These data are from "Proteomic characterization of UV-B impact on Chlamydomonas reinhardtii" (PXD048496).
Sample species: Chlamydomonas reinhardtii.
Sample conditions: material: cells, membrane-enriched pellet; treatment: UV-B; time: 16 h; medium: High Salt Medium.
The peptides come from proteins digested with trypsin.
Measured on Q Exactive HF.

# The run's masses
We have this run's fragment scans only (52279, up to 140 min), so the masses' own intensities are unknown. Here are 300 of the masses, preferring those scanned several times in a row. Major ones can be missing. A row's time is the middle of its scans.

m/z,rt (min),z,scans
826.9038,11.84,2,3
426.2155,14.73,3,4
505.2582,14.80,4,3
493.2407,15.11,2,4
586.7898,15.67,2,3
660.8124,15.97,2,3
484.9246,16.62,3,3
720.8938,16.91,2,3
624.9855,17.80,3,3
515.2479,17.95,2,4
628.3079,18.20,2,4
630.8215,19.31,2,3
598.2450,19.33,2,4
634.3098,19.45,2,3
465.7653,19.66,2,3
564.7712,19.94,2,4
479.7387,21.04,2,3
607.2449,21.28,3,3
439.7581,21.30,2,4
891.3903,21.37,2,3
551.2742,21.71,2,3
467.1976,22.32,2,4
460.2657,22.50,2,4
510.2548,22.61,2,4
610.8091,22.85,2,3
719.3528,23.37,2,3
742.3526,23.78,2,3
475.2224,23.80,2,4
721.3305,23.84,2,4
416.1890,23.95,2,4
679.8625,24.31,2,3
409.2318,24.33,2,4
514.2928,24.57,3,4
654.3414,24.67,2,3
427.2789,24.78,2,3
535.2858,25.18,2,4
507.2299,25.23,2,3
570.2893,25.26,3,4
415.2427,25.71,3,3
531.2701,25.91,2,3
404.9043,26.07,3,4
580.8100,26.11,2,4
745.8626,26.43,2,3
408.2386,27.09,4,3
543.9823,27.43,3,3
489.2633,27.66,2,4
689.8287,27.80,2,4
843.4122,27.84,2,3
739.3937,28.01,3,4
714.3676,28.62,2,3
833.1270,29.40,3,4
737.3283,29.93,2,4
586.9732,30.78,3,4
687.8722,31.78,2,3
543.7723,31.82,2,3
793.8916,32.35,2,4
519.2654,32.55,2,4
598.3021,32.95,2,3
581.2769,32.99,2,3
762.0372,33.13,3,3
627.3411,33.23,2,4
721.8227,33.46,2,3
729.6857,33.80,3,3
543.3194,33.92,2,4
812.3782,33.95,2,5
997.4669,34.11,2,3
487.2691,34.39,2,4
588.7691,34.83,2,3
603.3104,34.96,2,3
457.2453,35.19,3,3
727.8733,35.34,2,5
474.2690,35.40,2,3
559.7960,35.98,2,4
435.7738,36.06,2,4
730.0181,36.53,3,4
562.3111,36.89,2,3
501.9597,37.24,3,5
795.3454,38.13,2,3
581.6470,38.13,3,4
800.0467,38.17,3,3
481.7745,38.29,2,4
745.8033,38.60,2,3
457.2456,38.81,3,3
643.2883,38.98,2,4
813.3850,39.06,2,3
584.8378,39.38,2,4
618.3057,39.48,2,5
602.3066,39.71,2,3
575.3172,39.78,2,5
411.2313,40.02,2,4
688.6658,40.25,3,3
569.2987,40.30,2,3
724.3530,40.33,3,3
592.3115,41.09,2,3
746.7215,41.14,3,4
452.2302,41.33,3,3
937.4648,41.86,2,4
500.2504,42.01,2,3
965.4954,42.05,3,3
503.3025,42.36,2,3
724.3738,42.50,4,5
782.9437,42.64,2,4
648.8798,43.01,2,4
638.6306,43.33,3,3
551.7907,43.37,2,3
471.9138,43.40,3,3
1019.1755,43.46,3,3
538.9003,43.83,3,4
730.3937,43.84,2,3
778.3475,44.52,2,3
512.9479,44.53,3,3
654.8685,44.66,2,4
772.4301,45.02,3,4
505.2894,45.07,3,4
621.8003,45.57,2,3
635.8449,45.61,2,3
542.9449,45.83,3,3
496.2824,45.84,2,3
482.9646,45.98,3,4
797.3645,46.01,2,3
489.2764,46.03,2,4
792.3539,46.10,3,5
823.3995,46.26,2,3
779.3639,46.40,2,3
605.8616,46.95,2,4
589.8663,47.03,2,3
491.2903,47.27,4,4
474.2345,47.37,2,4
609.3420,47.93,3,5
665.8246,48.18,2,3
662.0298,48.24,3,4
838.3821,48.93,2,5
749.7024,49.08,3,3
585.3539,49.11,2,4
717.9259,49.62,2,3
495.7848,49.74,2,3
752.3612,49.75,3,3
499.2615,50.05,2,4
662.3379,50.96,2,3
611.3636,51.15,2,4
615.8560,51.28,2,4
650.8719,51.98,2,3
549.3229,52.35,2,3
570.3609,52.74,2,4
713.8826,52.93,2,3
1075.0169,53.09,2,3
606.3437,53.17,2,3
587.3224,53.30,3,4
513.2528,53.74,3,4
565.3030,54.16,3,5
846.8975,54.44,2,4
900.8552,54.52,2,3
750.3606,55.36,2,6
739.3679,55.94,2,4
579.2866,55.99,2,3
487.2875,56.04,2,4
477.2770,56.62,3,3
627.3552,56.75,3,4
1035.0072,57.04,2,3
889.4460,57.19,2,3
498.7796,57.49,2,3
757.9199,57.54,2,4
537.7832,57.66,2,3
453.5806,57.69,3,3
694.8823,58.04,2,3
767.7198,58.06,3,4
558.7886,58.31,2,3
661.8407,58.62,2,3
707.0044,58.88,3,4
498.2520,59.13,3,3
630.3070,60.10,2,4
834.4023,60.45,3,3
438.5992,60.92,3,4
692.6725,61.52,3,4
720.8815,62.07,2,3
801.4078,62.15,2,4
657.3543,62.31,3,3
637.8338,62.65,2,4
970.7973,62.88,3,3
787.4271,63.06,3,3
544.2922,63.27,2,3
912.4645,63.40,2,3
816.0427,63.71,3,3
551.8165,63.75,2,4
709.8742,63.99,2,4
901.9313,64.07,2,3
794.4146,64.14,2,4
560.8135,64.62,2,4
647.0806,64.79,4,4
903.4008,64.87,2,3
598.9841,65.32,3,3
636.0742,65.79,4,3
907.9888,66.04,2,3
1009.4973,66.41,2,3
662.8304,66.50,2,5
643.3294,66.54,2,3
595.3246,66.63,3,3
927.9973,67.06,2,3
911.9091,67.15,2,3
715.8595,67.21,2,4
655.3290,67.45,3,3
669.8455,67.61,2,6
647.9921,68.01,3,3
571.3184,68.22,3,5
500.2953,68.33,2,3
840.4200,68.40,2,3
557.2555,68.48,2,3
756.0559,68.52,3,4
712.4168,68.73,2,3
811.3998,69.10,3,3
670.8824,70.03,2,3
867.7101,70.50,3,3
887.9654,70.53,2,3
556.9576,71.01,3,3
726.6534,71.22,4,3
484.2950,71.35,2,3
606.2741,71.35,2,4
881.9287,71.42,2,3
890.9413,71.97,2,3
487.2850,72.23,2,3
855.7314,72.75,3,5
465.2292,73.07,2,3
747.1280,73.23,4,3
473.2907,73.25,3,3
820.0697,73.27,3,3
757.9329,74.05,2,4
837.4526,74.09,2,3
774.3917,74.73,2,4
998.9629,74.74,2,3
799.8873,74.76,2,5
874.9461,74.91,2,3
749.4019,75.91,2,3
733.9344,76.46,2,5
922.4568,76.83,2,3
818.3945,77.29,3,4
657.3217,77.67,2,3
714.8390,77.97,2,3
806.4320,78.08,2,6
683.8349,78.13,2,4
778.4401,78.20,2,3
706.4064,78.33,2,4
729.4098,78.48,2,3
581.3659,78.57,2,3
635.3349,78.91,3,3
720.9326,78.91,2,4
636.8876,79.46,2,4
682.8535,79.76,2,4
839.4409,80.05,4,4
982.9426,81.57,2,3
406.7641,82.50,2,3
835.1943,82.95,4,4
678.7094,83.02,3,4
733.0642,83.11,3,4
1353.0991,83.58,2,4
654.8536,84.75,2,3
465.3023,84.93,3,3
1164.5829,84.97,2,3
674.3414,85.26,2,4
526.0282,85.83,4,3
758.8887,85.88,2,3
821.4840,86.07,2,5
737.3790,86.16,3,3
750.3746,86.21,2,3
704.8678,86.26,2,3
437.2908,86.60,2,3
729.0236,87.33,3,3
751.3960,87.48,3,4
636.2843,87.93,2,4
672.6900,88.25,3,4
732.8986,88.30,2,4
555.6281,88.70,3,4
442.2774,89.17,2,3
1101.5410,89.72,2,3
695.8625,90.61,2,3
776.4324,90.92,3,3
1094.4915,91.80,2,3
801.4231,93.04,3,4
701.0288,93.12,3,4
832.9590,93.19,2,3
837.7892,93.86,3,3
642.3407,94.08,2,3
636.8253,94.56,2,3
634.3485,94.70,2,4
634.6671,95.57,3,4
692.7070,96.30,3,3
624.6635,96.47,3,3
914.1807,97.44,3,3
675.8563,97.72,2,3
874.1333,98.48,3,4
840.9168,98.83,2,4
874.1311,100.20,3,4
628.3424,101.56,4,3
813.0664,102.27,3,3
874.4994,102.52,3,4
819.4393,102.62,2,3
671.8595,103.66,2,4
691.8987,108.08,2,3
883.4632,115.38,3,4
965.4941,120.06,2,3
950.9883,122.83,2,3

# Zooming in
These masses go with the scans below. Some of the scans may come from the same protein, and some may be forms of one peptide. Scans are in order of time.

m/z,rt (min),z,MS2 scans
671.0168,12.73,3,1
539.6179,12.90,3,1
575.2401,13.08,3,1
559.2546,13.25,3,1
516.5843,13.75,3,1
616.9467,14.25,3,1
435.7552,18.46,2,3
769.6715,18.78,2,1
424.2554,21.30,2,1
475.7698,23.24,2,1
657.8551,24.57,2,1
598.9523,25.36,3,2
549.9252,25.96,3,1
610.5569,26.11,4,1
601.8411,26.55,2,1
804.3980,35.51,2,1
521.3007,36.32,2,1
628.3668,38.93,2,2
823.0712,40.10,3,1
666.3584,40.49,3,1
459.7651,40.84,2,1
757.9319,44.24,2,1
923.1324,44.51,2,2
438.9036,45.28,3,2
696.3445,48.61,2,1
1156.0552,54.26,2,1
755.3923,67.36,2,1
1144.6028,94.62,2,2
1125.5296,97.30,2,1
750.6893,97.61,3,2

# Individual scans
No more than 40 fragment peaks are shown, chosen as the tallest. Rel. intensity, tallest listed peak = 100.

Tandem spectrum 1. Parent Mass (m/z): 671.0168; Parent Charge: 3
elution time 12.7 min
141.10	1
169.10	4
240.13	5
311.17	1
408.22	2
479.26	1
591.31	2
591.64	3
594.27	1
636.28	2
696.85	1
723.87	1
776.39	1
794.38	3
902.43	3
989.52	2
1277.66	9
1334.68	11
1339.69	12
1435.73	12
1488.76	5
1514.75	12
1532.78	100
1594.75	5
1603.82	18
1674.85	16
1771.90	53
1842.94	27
Fragment matches: {"a2": 141.10, "b2": 169.10, "b3": 240.13, "internal-APAA": 311.17, "b5": 408.22, "b6": 479.26, "y18+++": 591.31, "y18+++ iso1": 591.64, "y9-NH3": 989.52, "y12": 1277.66, "y13": 1334.68, "y14": 1435.73, "y15": 1532.78, "y16": 1603.82, "y17": 1674.85, "y18": 1771.90, "y19": 1842.94}
Putative peptide: APAPAAPTGPSSPTPGPRPER
Probability correct: 90%
From: dihydrolipoyllysine-residue succinyltransferase (CHLRE_07g343700v5, A8ITS8)

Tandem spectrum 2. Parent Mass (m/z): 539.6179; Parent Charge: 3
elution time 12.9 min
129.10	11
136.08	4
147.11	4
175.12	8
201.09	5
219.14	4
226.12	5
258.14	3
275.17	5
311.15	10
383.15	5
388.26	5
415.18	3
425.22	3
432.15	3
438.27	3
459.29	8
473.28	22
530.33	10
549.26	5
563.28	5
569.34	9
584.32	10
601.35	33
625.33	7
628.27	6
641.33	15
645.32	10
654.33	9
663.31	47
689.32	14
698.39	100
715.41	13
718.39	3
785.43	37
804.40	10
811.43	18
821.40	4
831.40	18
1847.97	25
Fragment matches: {"y1-H2O": 129.10, "Imm-Y": 136.08, "y1": 147.11, "y2-NH3": 258.14, "y2": 275.17, "y3": 388.26, "y4": 459.29, "y5": 530.33, "b6": 663.31, "y7": 715.41, "b8": 831.40}
Putative peptide: AKGYQDPAANAAAIQK
Probability correct: 99%
From: RRM domain-containing protein (CHLRE_07g352650v5, A0A2K3DLE6)

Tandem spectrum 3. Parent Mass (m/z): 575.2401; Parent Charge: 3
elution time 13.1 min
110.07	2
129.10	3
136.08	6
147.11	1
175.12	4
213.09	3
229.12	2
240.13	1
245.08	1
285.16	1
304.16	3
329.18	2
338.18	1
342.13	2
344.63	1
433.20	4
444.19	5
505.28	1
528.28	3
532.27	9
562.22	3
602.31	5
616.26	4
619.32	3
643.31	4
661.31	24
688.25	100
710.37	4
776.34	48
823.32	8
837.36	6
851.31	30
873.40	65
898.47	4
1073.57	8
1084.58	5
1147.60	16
Fragment matches: {"Imm-Y": 136.08, "y1": 175.12, "internal-PD": 213.09, "internal-EV": 229.12, "internal-DE": 245.08, "y2": 304.16, "internal-PDE": 342.13, "b6++": 344.63, "y3": 433.20, "b4": 444.19, "y4": 532.27, "y5-H2O": 643.31, "y5": 661.31, "b6": 688.25, "y6": 776.34, "a7": 823.32, "b7": 851.31, "y7": 873.40}
Putative peptide: GRDDEDYPDEVEER
Probability correct: 99%
From: Histone-binding protein RBBP4-like N-terminal domain-containing protein (CHLRE_12g523200v5, A8J5R1)

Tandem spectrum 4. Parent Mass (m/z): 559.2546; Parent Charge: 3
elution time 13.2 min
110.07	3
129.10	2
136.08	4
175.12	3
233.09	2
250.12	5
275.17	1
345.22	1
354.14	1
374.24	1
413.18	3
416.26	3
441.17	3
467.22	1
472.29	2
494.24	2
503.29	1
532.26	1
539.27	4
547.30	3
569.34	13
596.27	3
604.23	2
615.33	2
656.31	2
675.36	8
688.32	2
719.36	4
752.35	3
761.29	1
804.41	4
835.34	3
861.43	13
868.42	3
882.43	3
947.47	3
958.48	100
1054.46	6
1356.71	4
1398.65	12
Fragment matches: {"Imm-H": 110.07, "Imm-Y": 136.08, "y1": 175.12, "a2": 250.12, "y3": 345.22, "internal-SEH": 354.14, "y4": 416.26, "internal-SSEH": 441.17, "y11-H2O++": 539.27, "y5": 547.30, "y13++": 656.31, "y7": 675.36, "y8": 804.41, "y9": 861.43, "y10": 958.48, "y14": 1398.65}
Putative peptide: NYSSEHPGEGAMAAVR
Probability correct: 99%
From: Uncharacterized protein (CHLRE_02g095146v5, A8JEG6)

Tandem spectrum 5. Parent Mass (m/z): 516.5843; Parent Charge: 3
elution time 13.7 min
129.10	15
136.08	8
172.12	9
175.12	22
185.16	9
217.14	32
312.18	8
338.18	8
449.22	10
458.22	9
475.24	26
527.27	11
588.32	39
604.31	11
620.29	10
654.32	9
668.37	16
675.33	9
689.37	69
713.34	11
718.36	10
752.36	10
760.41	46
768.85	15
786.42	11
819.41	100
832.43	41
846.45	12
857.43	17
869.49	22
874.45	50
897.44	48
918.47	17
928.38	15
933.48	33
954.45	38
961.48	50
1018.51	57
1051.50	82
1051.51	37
Fragment matches: {"y1": 175.12, "y2": 312.18, "y8++": 449.22, "y5": 527.27, "y6": 713.34, "y8": 897.44, "y9": 954.45, "y10": 1051.50}
Putative peptide: AVDPNPGPSWSAGHR
Probability correct: 99%
From: Uncharacterized protein (CHLRE_09g394350v5, A0A2K3DDA3)

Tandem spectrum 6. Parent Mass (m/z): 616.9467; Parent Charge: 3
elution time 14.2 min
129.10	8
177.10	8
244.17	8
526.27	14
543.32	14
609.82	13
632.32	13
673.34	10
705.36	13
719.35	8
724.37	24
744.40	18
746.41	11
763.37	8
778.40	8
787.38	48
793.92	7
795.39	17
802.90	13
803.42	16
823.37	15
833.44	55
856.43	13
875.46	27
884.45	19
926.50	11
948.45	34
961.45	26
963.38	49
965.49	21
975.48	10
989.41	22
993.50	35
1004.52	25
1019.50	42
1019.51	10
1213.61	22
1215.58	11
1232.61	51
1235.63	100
Fragment matches: {"y1-H2O": 129.10, "a2": 177.10, "y6": 526.27, "y7": 673.34, "y9": 787.38, "b8": 963.38}
Putative peptide: GFDDERNEVGGFGGAHGK
Probability correct: 60%
Alternatives: something unlisted (prob. 40%)
From: Histone-binding protein RBBP4-like N-terminal domain-containing protein (CHLRE_12g523200v5, A8J5R1), if the peptide is right

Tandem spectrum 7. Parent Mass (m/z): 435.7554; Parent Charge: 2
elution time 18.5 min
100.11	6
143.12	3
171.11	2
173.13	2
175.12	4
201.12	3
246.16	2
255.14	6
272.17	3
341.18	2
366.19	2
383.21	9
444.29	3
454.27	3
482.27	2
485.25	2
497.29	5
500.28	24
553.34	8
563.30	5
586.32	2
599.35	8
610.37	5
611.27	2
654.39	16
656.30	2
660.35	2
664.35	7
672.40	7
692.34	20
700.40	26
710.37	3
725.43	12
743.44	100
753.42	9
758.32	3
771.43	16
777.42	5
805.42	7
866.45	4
Fragment matches: {"a2": 143.12, "b2": 171.11, "y1": 175.12, "y2-NH3": 255.14, "y2": 272.17, "y4-H2O": 482.27, "y4": 500.28, "y6": 700.40}
Putative peptide: GLVTDIPR
Probability correct: 95%
From: Uncharacterized protein (CHLRE_02g107400v5, A0A2K3E2R4)

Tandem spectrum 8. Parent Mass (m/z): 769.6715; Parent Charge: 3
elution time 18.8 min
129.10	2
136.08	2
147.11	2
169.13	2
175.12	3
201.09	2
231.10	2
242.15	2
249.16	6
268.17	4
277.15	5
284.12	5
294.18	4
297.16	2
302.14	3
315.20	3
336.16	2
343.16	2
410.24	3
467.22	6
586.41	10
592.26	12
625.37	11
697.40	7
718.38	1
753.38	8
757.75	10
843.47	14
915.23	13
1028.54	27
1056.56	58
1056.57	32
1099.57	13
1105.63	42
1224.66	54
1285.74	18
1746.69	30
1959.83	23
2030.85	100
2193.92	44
Fragment matches: {"Imm-Y": 136.08, "y1": 175.12, "a2": 249.16, "b2": 277.15, "y3": 467.22, "y16": 2030.85, "y17": 2193.92}
Putative peptide: IYANVC[+57.0215]NEREPEYSDYER
Probability correct: 90%
From: non-specific serine/threonine protein kinase (CHLRE_16g665600v5, A8JF80)

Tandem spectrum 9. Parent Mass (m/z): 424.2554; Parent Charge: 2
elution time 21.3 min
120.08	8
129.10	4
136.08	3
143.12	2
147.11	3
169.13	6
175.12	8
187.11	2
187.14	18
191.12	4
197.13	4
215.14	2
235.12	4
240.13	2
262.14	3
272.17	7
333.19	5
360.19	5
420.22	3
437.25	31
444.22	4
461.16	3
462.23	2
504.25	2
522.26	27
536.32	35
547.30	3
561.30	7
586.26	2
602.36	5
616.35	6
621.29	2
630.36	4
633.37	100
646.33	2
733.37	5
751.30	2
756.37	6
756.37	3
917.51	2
Fragment matches: {"Imm-Y": 136.08, "y1": 175.12, "a2": 187.14, "b2-H2O": 197.13, "b2": 215.14, "internal-PVY": 360.19, "y3-NH3": 420.22, "y3": 437.25, "y4": 536.32, "y5-NH3": 616.35, "y5": 633.37}
Putative peptide: TLPVYVR
Probability correct: 95%
From: Uncharacterized protein (CHLRE_13g576400v5, A8HT91)

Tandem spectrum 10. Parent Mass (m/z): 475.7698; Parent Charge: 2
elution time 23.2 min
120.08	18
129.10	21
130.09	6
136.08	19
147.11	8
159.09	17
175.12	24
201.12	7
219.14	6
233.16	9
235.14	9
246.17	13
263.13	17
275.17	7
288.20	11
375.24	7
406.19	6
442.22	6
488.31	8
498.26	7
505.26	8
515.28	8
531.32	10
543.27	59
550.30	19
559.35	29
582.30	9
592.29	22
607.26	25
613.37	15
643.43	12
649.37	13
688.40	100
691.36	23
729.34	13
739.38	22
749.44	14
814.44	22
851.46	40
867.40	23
Fragment matches: {"Imm-Y": 136.08, "y1": 175.12, "a2": 235.14, "y3": 375.24, "y4": 488.31, "y5": 559.35, "y6": 688.40, "y7": 851.46}
Putative peptide: VYEALLSR
Probability correct: 99%
From: Uncharacterized protein (CHLRE_09g394350v5, A0A2K3DDA3)

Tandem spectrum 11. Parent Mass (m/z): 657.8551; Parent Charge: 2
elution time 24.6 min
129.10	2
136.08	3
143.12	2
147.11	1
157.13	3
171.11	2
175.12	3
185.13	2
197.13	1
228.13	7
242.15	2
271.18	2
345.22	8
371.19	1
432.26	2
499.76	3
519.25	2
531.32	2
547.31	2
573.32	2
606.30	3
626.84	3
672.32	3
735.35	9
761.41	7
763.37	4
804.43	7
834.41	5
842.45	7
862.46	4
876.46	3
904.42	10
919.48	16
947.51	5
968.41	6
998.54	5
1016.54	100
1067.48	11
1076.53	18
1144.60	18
Fragment matches: {"a2": 143.12, "b2": 171.11, "y1": 175.12, "b3": 228.13, "y2-NH3": 271.18, "y3": 345.22, "y10-H2O++": 499.76, "y7": 761.41, "y8": 862.46, "y9": 919.48, "y10": 1016.54, "y12": 1144.60}
Putative peptide: AVGAPGTTSLDGLR
Probability correct: 99%
From: Thiamine pyrimidine synthase (CHLRE_07g332450v5, A8IGU4)

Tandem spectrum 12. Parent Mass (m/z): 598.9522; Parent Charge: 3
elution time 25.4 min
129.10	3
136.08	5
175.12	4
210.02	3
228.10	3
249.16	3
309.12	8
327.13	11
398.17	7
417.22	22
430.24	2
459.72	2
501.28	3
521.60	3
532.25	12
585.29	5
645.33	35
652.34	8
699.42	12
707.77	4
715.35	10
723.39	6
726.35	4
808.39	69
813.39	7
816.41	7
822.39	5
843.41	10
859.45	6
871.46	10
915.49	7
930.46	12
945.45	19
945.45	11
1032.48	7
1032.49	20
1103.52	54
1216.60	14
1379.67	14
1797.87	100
Fragment matches: {"Imm-Y": 136.08, "y1": 175.12, "b3-H2O": 327.13, "b4-H2O": 398.17, "y4": 417.22, "y5": 532.25, "y6": 645.33, "y7": 808.39, "y8": 945.45, "y9": 1032.48, "y10": 1103.52, "y11": 1216.60, "y12": 1379.67}
Putative peptide: ESQAYLASHYLDGQGR
Probability correct: 99%
From: Thiamine pyrimidine synthase (CHLRE_07g332450v5, A8IGU4)

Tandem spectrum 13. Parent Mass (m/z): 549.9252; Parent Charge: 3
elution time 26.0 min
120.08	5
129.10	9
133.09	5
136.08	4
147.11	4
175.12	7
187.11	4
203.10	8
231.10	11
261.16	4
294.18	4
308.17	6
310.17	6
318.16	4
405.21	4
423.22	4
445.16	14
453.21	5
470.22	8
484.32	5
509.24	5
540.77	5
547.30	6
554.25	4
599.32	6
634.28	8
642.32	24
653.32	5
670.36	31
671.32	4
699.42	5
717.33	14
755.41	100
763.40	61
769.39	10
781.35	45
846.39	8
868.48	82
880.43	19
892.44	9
Fragment matches: {"Imm-F": 120.08, "y1-H2O": 129.10, "y1": 147.11, "a2": 187.11, "y2": 261.16, "y9++": 509.24, "y6": 634.28, "y13++": 717.33, "y7": 781.35, "y8": 880.43}
Putative peptide: VDTSLDHVFGDNSNK
Probability correct: 99%
From: Mitochondrial NADH:ubiquinone oxidoreductase 9 kDa subunit (Q6QAY5)

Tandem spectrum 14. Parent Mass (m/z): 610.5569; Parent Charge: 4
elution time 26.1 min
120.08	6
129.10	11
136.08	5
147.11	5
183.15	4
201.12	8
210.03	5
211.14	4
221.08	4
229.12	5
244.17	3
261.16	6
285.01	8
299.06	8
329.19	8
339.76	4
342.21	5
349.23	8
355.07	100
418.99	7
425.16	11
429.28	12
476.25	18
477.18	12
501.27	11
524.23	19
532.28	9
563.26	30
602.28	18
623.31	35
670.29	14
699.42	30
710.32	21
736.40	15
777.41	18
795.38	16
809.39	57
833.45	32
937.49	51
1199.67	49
Fragment matches: {"Imm-F": 120.08, "y1-H2O": 129.10, "Imm-Y": 136.08, "y1": 147.11, "internal-PI-CO": 183.15, "internal-PI": 211.14, "y2": 261.16, "y4": 476.25, "b4": 563.26, "y5": 623.31, "b5": 710.32, "y6": 736.40, "b6": 809.39, "y7": 833.45, "b7": 937.49}
Putative peptide: RYQDFVKPGSANQDPIFTNNK
Probability correct: 99%
From: Chlorophyll a-b binding protein, chloroplastic (LhcI-1, Q75VZ0)

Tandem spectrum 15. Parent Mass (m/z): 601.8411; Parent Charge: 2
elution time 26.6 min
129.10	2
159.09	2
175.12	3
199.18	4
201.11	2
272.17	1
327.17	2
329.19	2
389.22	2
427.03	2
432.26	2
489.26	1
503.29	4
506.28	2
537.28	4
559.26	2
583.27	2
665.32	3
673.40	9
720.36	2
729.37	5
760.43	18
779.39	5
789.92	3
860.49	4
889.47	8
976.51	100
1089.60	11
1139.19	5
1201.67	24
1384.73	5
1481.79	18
Fragment matches: {"y1": 175.12, "a2": 199.18, "y4": 432.26, "y5": 503.29, "y7": 673.40, "y8": 760.43, "y9": 889.47, "y10": 976.51, "y11": 1089.60}
Putative peptide: ILSESGIASGIR
Probability correct: 99%
From: Alanine--tRNA ligase (CHLRE_08g368900v5, A0A2K3DH31)

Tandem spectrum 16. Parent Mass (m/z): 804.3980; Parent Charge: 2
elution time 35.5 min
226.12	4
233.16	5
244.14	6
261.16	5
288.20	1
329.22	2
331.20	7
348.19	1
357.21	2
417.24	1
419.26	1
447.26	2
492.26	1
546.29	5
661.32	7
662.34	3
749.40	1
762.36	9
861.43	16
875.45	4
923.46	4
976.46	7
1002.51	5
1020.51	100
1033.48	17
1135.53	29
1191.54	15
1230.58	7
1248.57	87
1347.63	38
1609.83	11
Fragment matches: {"a2": 233.16, "b2": 261.16, "y2": 288.20, "b4": 417.24, "y4": 546.29, "y5": 661.32, "y6": 762.36, "y7": 861.43, "y8": 976.46, "y9": 1033.48, "b12": 1191.54, "y12-H2O": 1230.58, "y12": 1248.57, "y13": 1347.63}
Putative peptide: IFVGGTGDVTDEELR
Probability correct: 99%
From: Uncharacterized protein (CHLRE_10g428200v5, A8IBU6)

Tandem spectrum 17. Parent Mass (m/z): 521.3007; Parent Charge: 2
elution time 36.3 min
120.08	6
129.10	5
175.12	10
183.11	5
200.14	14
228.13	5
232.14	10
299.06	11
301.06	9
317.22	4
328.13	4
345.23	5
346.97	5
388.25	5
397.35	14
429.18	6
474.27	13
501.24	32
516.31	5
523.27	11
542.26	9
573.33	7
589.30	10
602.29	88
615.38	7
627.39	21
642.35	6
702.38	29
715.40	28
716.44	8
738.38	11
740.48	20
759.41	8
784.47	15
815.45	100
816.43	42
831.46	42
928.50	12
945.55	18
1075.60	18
Fragment matches: {"y1": 175.12, "y4": 516.31, "y5": 615.38, "y6": 716.44, "y7": 831.46, "y8": 928.50}
Putative peptide: LPDTVDIIR
Probability correct: 90%
From: SPX domain-containing protein (CHLRE_01g005500v5, A0A2K3E503)
Probable co-eluting peptide: LIGWGQIQK, charge 2, m/z 521.81; its peaks: y3 388.25, y5 573.33, y6 759.41, y7 816.43

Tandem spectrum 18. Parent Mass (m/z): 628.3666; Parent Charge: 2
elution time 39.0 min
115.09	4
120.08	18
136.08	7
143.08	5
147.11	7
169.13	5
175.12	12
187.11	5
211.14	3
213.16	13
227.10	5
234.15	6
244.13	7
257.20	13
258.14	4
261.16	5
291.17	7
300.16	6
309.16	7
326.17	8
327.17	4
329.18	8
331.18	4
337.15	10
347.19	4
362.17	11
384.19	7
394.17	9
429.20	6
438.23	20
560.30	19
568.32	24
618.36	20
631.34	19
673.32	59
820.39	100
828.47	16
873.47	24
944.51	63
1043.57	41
Fragment matches: {"y1": 147.11, "b2": 213.16, "internal-VAE": 300.16, "y3-H2O": 329.18, "y3": 347.19, "y6": 560.30, "y7": 631.34, "y9": 873.47, "y10": 944.51, "y11": 1043.57}
Putative peptide: VLVAELAGGVEAK
Probability correct: 99%
From: Alanine--tRNA ligase (CHLRE_08g368900v5, A0A2K3DH31)

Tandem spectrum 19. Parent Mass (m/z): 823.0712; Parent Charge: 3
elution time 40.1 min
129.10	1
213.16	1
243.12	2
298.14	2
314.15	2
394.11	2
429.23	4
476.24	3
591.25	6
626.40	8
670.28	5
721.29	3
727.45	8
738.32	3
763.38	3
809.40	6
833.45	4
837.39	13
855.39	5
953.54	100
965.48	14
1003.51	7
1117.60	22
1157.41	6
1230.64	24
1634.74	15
Fragment matches: {"y1-H2O": 129.10, "internal-ANQ": 314.15, "y4": 476.24, "b4": 591.25, "b5-NH3": 721.29, "b5": 738.32, "a6": 809.40, "y7": 833.45, "b6": 837.39, "b7": 965.48, "b14": 1634.74}
Putative peptide: [+27.9949]-RYQDFVKPGSANQDPIFTNNK
Probability correct: 40%
Alternatives: something unlisted (prob. 60%)
From: Chlorophyll a-b binding protein, chloroplastic (LhcI-1, Q75VZ0), if the peptide is right

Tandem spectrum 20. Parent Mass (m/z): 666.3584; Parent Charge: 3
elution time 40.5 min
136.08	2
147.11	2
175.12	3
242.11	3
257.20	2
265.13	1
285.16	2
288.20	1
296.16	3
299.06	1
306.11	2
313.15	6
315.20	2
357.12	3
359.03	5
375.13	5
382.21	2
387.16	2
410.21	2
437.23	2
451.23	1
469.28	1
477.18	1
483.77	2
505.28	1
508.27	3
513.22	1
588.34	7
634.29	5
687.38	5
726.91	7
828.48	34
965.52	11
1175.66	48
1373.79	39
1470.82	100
Fragment matches: {"Imm-Y": 136.08, "y1": 147.11, "internal-PSG": 242.11, "internal-PPT": 296.16, "internal-PSGA": 313.15, "internal-PSGAP": 410.21, "y10++": 588.34, "y12++": 687.38, "y13-H2O++": 726.91, "y8": 965.52, "y10": 1175.66, "y12": 1373.79, "y13": 1470.82}
Putative peptide: VDPSGAPPTPLADKLEYVK
Probability correct: 90%
From: Prolyl endopeptidase (CHLRE_12g541800v5, A0A2K3D6V6)

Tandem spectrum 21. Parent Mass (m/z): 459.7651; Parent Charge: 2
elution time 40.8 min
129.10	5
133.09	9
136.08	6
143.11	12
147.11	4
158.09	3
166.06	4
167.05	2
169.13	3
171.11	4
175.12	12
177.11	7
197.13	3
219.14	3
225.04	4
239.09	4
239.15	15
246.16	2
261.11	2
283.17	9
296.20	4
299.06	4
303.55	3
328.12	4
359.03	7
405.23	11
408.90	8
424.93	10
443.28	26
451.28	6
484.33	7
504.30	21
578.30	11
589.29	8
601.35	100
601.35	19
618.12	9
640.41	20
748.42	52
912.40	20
Fragment matches: {"y1-NH3": 158.09, "internal-PV-CO": 169.13, "b2": 171.11, "y1": 175.12, "internal-PV": 197.13, "internal-PVV": 296.20, "y3": 405.23, "y4": 504.30, "y5": 601.35, "y6": 748.42}
Putative peptide: AVFPVVMR
Probability correct: 99%
From: Eukaryotic translation initiation factor 5B (CHLRE_02g078100v5, A0A2K3E0D8)

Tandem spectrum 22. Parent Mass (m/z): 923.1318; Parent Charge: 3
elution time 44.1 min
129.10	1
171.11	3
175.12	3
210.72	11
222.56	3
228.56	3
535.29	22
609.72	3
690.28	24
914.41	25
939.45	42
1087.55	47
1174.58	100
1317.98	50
Fragment matches: {"b2": 171.11, "y1": 175.12, "b12": 939.45, "y13": 1087.55, "y14": 1174.58}
Putative peptide: AVLSPDGGGGAGVLGGAGAGASGGGGGAALTAAER selected as M+1
Probability correct: 60%
Alternatives: something unlisted (prob. 40%)
From: Uncharacterized protein (CHLRE_09g394350v5, A0A2K3DDA3), if the peptide is right

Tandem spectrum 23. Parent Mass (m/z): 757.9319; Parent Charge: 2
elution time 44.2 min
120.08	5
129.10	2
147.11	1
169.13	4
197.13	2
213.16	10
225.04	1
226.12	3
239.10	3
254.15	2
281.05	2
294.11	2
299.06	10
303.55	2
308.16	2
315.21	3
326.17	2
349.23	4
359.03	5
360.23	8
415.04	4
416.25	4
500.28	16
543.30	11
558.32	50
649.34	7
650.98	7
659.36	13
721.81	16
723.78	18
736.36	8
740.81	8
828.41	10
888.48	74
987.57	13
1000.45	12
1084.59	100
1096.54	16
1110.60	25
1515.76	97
Fragment matches: {"Imm-F": 120.08, "y1-H2O": 129.10, "y1": 147.11, "internal-PV-CO": 169.13, "internal-PV": 197.13, "b2": 213.16, "internal-PVG": 254.15, "b3": 360.23, "y6": 558.32, "y7": 659.36, "y10": 888.48, "y11": 987.57, "y12": 1084.59}
Putative peptide: VIFAPVGATTPGSGLK
Probability correct: 99%
From: Eukaryotic translation initiation factor 5B (CHLRE_02g078100v5, A0A2K3E0D8)

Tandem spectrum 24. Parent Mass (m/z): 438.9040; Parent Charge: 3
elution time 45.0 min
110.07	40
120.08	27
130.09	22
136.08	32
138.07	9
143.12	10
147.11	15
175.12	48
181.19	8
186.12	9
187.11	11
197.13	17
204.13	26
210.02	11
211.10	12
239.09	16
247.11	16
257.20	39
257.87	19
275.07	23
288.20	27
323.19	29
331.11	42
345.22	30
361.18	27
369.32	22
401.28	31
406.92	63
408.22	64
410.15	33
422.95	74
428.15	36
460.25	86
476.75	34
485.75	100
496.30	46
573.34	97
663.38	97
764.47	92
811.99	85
Fragment matches: {"a2": 143.12, "y1": 175.12, "y2": 288.20, "y3": 345.22, "y4": 460.25, "y5": 573.34}
Putative peptide: AVGAPGTTSLDGLR
Probability correct: 90%
From: Thiamine pyrimidine synthase (CHLRE_07g332450v5, A8IGU4)

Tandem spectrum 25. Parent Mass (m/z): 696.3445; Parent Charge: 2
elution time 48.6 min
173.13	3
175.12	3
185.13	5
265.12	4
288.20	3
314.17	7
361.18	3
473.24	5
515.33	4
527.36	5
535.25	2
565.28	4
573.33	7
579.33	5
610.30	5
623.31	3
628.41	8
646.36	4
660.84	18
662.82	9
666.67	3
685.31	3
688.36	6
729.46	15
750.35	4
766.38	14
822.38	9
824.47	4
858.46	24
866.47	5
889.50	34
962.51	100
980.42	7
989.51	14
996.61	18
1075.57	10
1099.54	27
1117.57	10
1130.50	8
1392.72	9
Fragment matches: {"y1": 175.12, "y2": 288.20, "y4": 515.33, "y5": 628.41, "y6": 729.46, "y7": 889.50, "y8": 1075.57}
Putative peptide: GGSDWC[+57.0215]TIQVLR
Probability correct: 90%
From: Prolyl endopeptidase (CHLRE_12g541800v5, A0A2K3D6V6)

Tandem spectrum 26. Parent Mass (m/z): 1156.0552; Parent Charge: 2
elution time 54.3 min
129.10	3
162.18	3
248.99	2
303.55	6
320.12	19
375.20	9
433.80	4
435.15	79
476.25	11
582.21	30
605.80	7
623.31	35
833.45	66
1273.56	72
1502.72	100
Fragment matches: {"y1-H2O": 129.10, "b2": 320.12, "y3": 375.20, "b3": 435.15, "y4": 476.25, "b4": 582.21, "y5": 623.31, "y7": 833.45, "y14": 1502.72}
Putative peptide: [+27.9949]-YQDFVKPGSANQDPIFTNNK
Probability correct: 40%
Alternatives: something unlisted (prob. 60%)
From: Chlorophyll a-b binding protein, chloroplastic (LhcI-1, Q75VZ0), if the peptide is right

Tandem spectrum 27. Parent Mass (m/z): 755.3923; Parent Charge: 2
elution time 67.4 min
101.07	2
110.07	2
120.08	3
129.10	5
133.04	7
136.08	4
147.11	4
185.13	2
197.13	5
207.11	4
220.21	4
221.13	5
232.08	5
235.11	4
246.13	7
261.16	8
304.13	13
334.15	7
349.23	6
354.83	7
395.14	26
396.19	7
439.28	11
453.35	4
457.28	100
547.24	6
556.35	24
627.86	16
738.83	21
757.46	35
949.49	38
Fragment matches: {"Imm-F": 120.08, "y1-H2O": 129.10, "Imm-C(cam)": 133.04, "Imm-Y": 136.08, "y1": 147.11, "internal-LA": 185.13, "internal-VP": 197.13, "a2": 207.11, "internal-AC[+57.0215]": 232.08, "b2": 235.11, "y2": 261.16, "b3": 395.14, "y4": 457.28, "y5": 556.35}
Putative peptide: YAC[+57.0215]ILAFDVPVNK
Probability correct: 99%
From: Eukaryotic translation initiation factor 5B (CHLRE_02g078100v5, A0A2K3E0D8)

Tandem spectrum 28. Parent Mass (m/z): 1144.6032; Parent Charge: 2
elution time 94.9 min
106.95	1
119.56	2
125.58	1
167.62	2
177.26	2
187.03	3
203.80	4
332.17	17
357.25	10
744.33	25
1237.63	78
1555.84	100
Fragment matches: {"b3": 332.17, "y3": 357.25, "y12": 1237.63}
Putative peptide: LAM[+15.9949]LAFAGFIGQAYTTGTTPLK
Probability correct: 60%
Alternatives: something unlisted (prob. 40%)
From: Chlorophyll a-b binding protein, chloroplastic (LhcI-1, Q75VZ0), if the peptide is right

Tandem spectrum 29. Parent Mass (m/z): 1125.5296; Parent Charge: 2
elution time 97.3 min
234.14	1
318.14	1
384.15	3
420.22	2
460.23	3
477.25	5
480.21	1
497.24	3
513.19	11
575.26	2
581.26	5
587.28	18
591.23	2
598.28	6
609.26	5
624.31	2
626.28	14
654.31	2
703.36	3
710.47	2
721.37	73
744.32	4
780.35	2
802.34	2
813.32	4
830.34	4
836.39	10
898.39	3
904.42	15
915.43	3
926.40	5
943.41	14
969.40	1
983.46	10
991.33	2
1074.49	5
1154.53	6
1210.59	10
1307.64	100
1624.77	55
Fragment matches: {"y2": 234.14, "internal-PGY": 318.14, "internal-PDGN": 384.15, "y3": 420.22, "y4": 477.25, "b5-NH3": 480.21, "b5": 497.24, "internal-PDGNE": 513.19, "internal-PFGWS": 575.26, "internal-PGGIFD": 587.28, "a6": 598.28, "b6-NH3": 609.26, "y5": 624.31, "b6": 626.28, "y12++": 654.31, "y6-H2O": 703.36, "y6": 721.37, "b8": 780.35, "y7": 836.39, "b9-NH3": 926.40, "b9": 943.41, "y8": 983.46, "b12": 1154.53, "y11": 1210.59, "y12": 1307.64, "y15": 1624.77}
Putative peptide: LPDGNEPGYPGGIFDPFGWSK
Probability correct: 99%
From: Chlorophyll a-b binding protein, chloroplastic (LhcI-1, Q75VZ0)

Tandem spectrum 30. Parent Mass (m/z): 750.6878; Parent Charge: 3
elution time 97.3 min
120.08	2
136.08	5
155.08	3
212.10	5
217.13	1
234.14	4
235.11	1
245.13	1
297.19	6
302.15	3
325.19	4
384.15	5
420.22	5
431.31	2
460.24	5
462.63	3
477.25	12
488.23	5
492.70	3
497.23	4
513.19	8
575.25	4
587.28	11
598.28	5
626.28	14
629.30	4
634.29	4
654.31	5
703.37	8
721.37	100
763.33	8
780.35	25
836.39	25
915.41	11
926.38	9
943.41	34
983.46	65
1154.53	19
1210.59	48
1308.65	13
The same neutral mass as scan 29, in a different charge state and at about the same time. Recurring here: scan 29's b9, y2, y3, y4, y6, y7, y8 and y11.
Fragment matches: {"Imm-F": 120.08, "Imm-Y": 136.08, "internal-PG": 155.08, "internal-PGG": 212.10, "internal-PF-CO": 217.13, "y2": 234.14, "internal-PF": 245.13, "internal-PFG": 302.15, "internal-PGGI": 325.19, "internal-PDGN": 384.15, "y3": 420.22, "y4": 477.25, "internal-PFGW": 488.23, "b5": 497.23, "internal-PDGNE": 513.19, "internal-PGGIFD": 587.28, "a6": 598.28, "b6": 626.28, "y6": 721.37, "b8-NH3": 763.33, "b8": 780.35, "y7": 836.39, "b9-NH3": 926.38, "b9": 943.41, "y8": 983.46, "y11": 1210.59}
Putative peptide: LPDGNEPGYPGGIFDPFGWSK
Probability correct: 99%
From: Chlorophyll a-b binding protein, chloroplastic (LhcI-1, Q75VZ0)

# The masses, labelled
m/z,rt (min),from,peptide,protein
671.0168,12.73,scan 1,APAPAAPTGPSSPTPGPRPER,dihydrolipoyllysine-residue succinyltransferase (A8ITS8)
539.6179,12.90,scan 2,AKGYQDPAANAAAIQK,RRM domain-containing protein (A0A2K3DLE6)
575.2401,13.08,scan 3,GRDDEDYPDEVEER,Histone-binding protein RBBP4-like N-terminal domain-containing protein (A8J5R1)
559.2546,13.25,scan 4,NYSSEHPGEGAMAAVR,Uncharacterized protein (A8JEG6)
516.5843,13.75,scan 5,AVDPNPGPSWSAGHR,Uncharacterized protein (A0A2K3DDA3)
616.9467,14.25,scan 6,GFDDERNEVGGFGGAHGK (uncertain),"Histone-binding protein RBBP4-like N-terminal domain-containing protein (A8J5R1), if the peptide is right"
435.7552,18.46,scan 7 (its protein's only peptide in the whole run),GLVTDIPR,Uncharacterized protein (A0A2K3E2R4) (rests on one peptide)
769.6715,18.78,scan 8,IYANVC[+57.0215]NEREPEYSDYER,non-specific serine/threonine protein kinase (A8JF80)
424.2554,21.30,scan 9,TLPVYVR,Uncharacterized protein (A8HT91)
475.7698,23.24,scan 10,VYEALLSR,Uncharacterized protein (A0A2K3DDA3)
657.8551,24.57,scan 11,AVGAPGTTSLDGLR,Thiamine pyrimidine synthase (A8IGU4)
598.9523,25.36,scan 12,ESQAYLASHYLDGQGR,Thiamine pyrimidine synthase (A8IGU4)
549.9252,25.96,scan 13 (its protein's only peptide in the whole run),VDTSLDHVFGDNSNK,Mitochondrial NADH:ubiquinone oxidoreductase 9 kDa subunit (Q6QAY5) (rests on one peptide)
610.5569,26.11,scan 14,RYQDFVKPGSANQDPIFTNNK,LhcI-1
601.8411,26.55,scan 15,ILSESGIASGIR,Alanine--tRNA ligase (A0A2K3DH31)
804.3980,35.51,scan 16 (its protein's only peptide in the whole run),IFVGGTGDVTDEELR,Uncharacterized protein (A8IBU6) (rests on one peptide)
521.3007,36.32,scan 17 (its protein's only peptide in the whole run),LPDTVDIIR,SPX domain-containing protein (A0A2K3E503) (rests on one peptide)
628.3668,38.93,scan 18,VLVAELAGGVEAK,Alanine--tRNA ligase (A0A2K3DH31)
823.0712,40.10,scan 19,[+27.9949]-RYQDFVKPGSANQDPIFTNNK (only a guess),"LhcI-1, if the peptide is right"
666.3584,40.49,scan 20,VDPSGAPPTPLADKLEYVK,Prolyl endopeptidase (A0A2K3D6V6)
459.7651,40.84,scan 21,AVFPVVMR,Eukaryotic translation initiation factor 5B (A0A2K3E0D8)
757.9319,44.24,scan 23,VIFAPVGATTPGSGLK,Eukaryotic translation initiation factor 5B (A0A2K3E0D8)
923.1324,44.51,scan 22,AVLSPDGGGGAGVLGGAGAGASGGGGGAALTAAER selected as M+1 (uncertain),"Uncharacterized protein (A0A2K3DDA3), if the peptide is right"
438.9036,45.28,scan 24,AVGAPGTTSLDGLR,Thiamine pyrimidine synthase (A8IGU4)
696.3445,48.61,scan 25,GGSDWC[+57.0215]TIQVLR,Prolyl endopeptidase (A0A2K3D6V6)
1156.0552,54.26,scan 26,[+27.9949]-YQDFVKPGSANQDPIFTNNK (only a guess),"LhcI-1, if the peptide is right"
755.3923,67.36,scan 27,YAC[+57.0215]ILAFDVPVNK,Eukaryotic translation initiation factor 5B (A0A2K3E0D8)
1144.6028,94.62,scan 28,LAM[+15.9949]LAFAGFIGQAYTTGTTPLK (uncertain),"LhcI-1, if the peptide is right"
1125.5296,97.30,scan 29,LPDGNEPGYPGGIFDPFGWSK,LhcI-1
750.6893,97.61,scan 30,LPDGNEPGYPGGIFDPFGWSK,LhcI-1

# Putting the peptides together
- Scans 5 and 10: 2 peptides of Uncharacterized protein (CHLRE_09g394350v5, A0A2K3DDA3). These scans cover residues 787-801 and 1649-1656 of its 1778 residues. Scan 22 may belong here too.
- Scans 11, 12 and 24: 2 peptides of Thiamine pyrimidine synthase (CHLRE_07g332450v5, A8IGU4). These scans cover residues 267-282 and 312-325 of its 357 residues.
- Scans 14, 29 and 30: 2 peptides of Chlorophyll a-b binding protein, chloroplastic (LhcI-1, Q75VZ0). These scans cover residues 164-205 of its 264 residues. Scans 19, 26 and 28 may belong here too.
- Scans 15 and 18: 2 peptides of Alanine--tRNA ligase (CHLRE_08g368900v5, A0A2K3DH31). These scans cover residues 766-777 and 858-870 of its 963 residues.
- Scans 20 and 25: 2 peptides of Prolyl endopeptidase (CHLRE_12g541800v5, A0A2K3D6V6). These scans cover residues 216-246 of its 882 residues.
- Scans 21, 23 and 27: 3 peptides of Eukaryotic translation initiation factor 5B (CHLRE_02g078100v5, A0A2K3E0D8). These scans cover residues 207-222, 1468-1480 and 1525-1532 of its 1659 residues.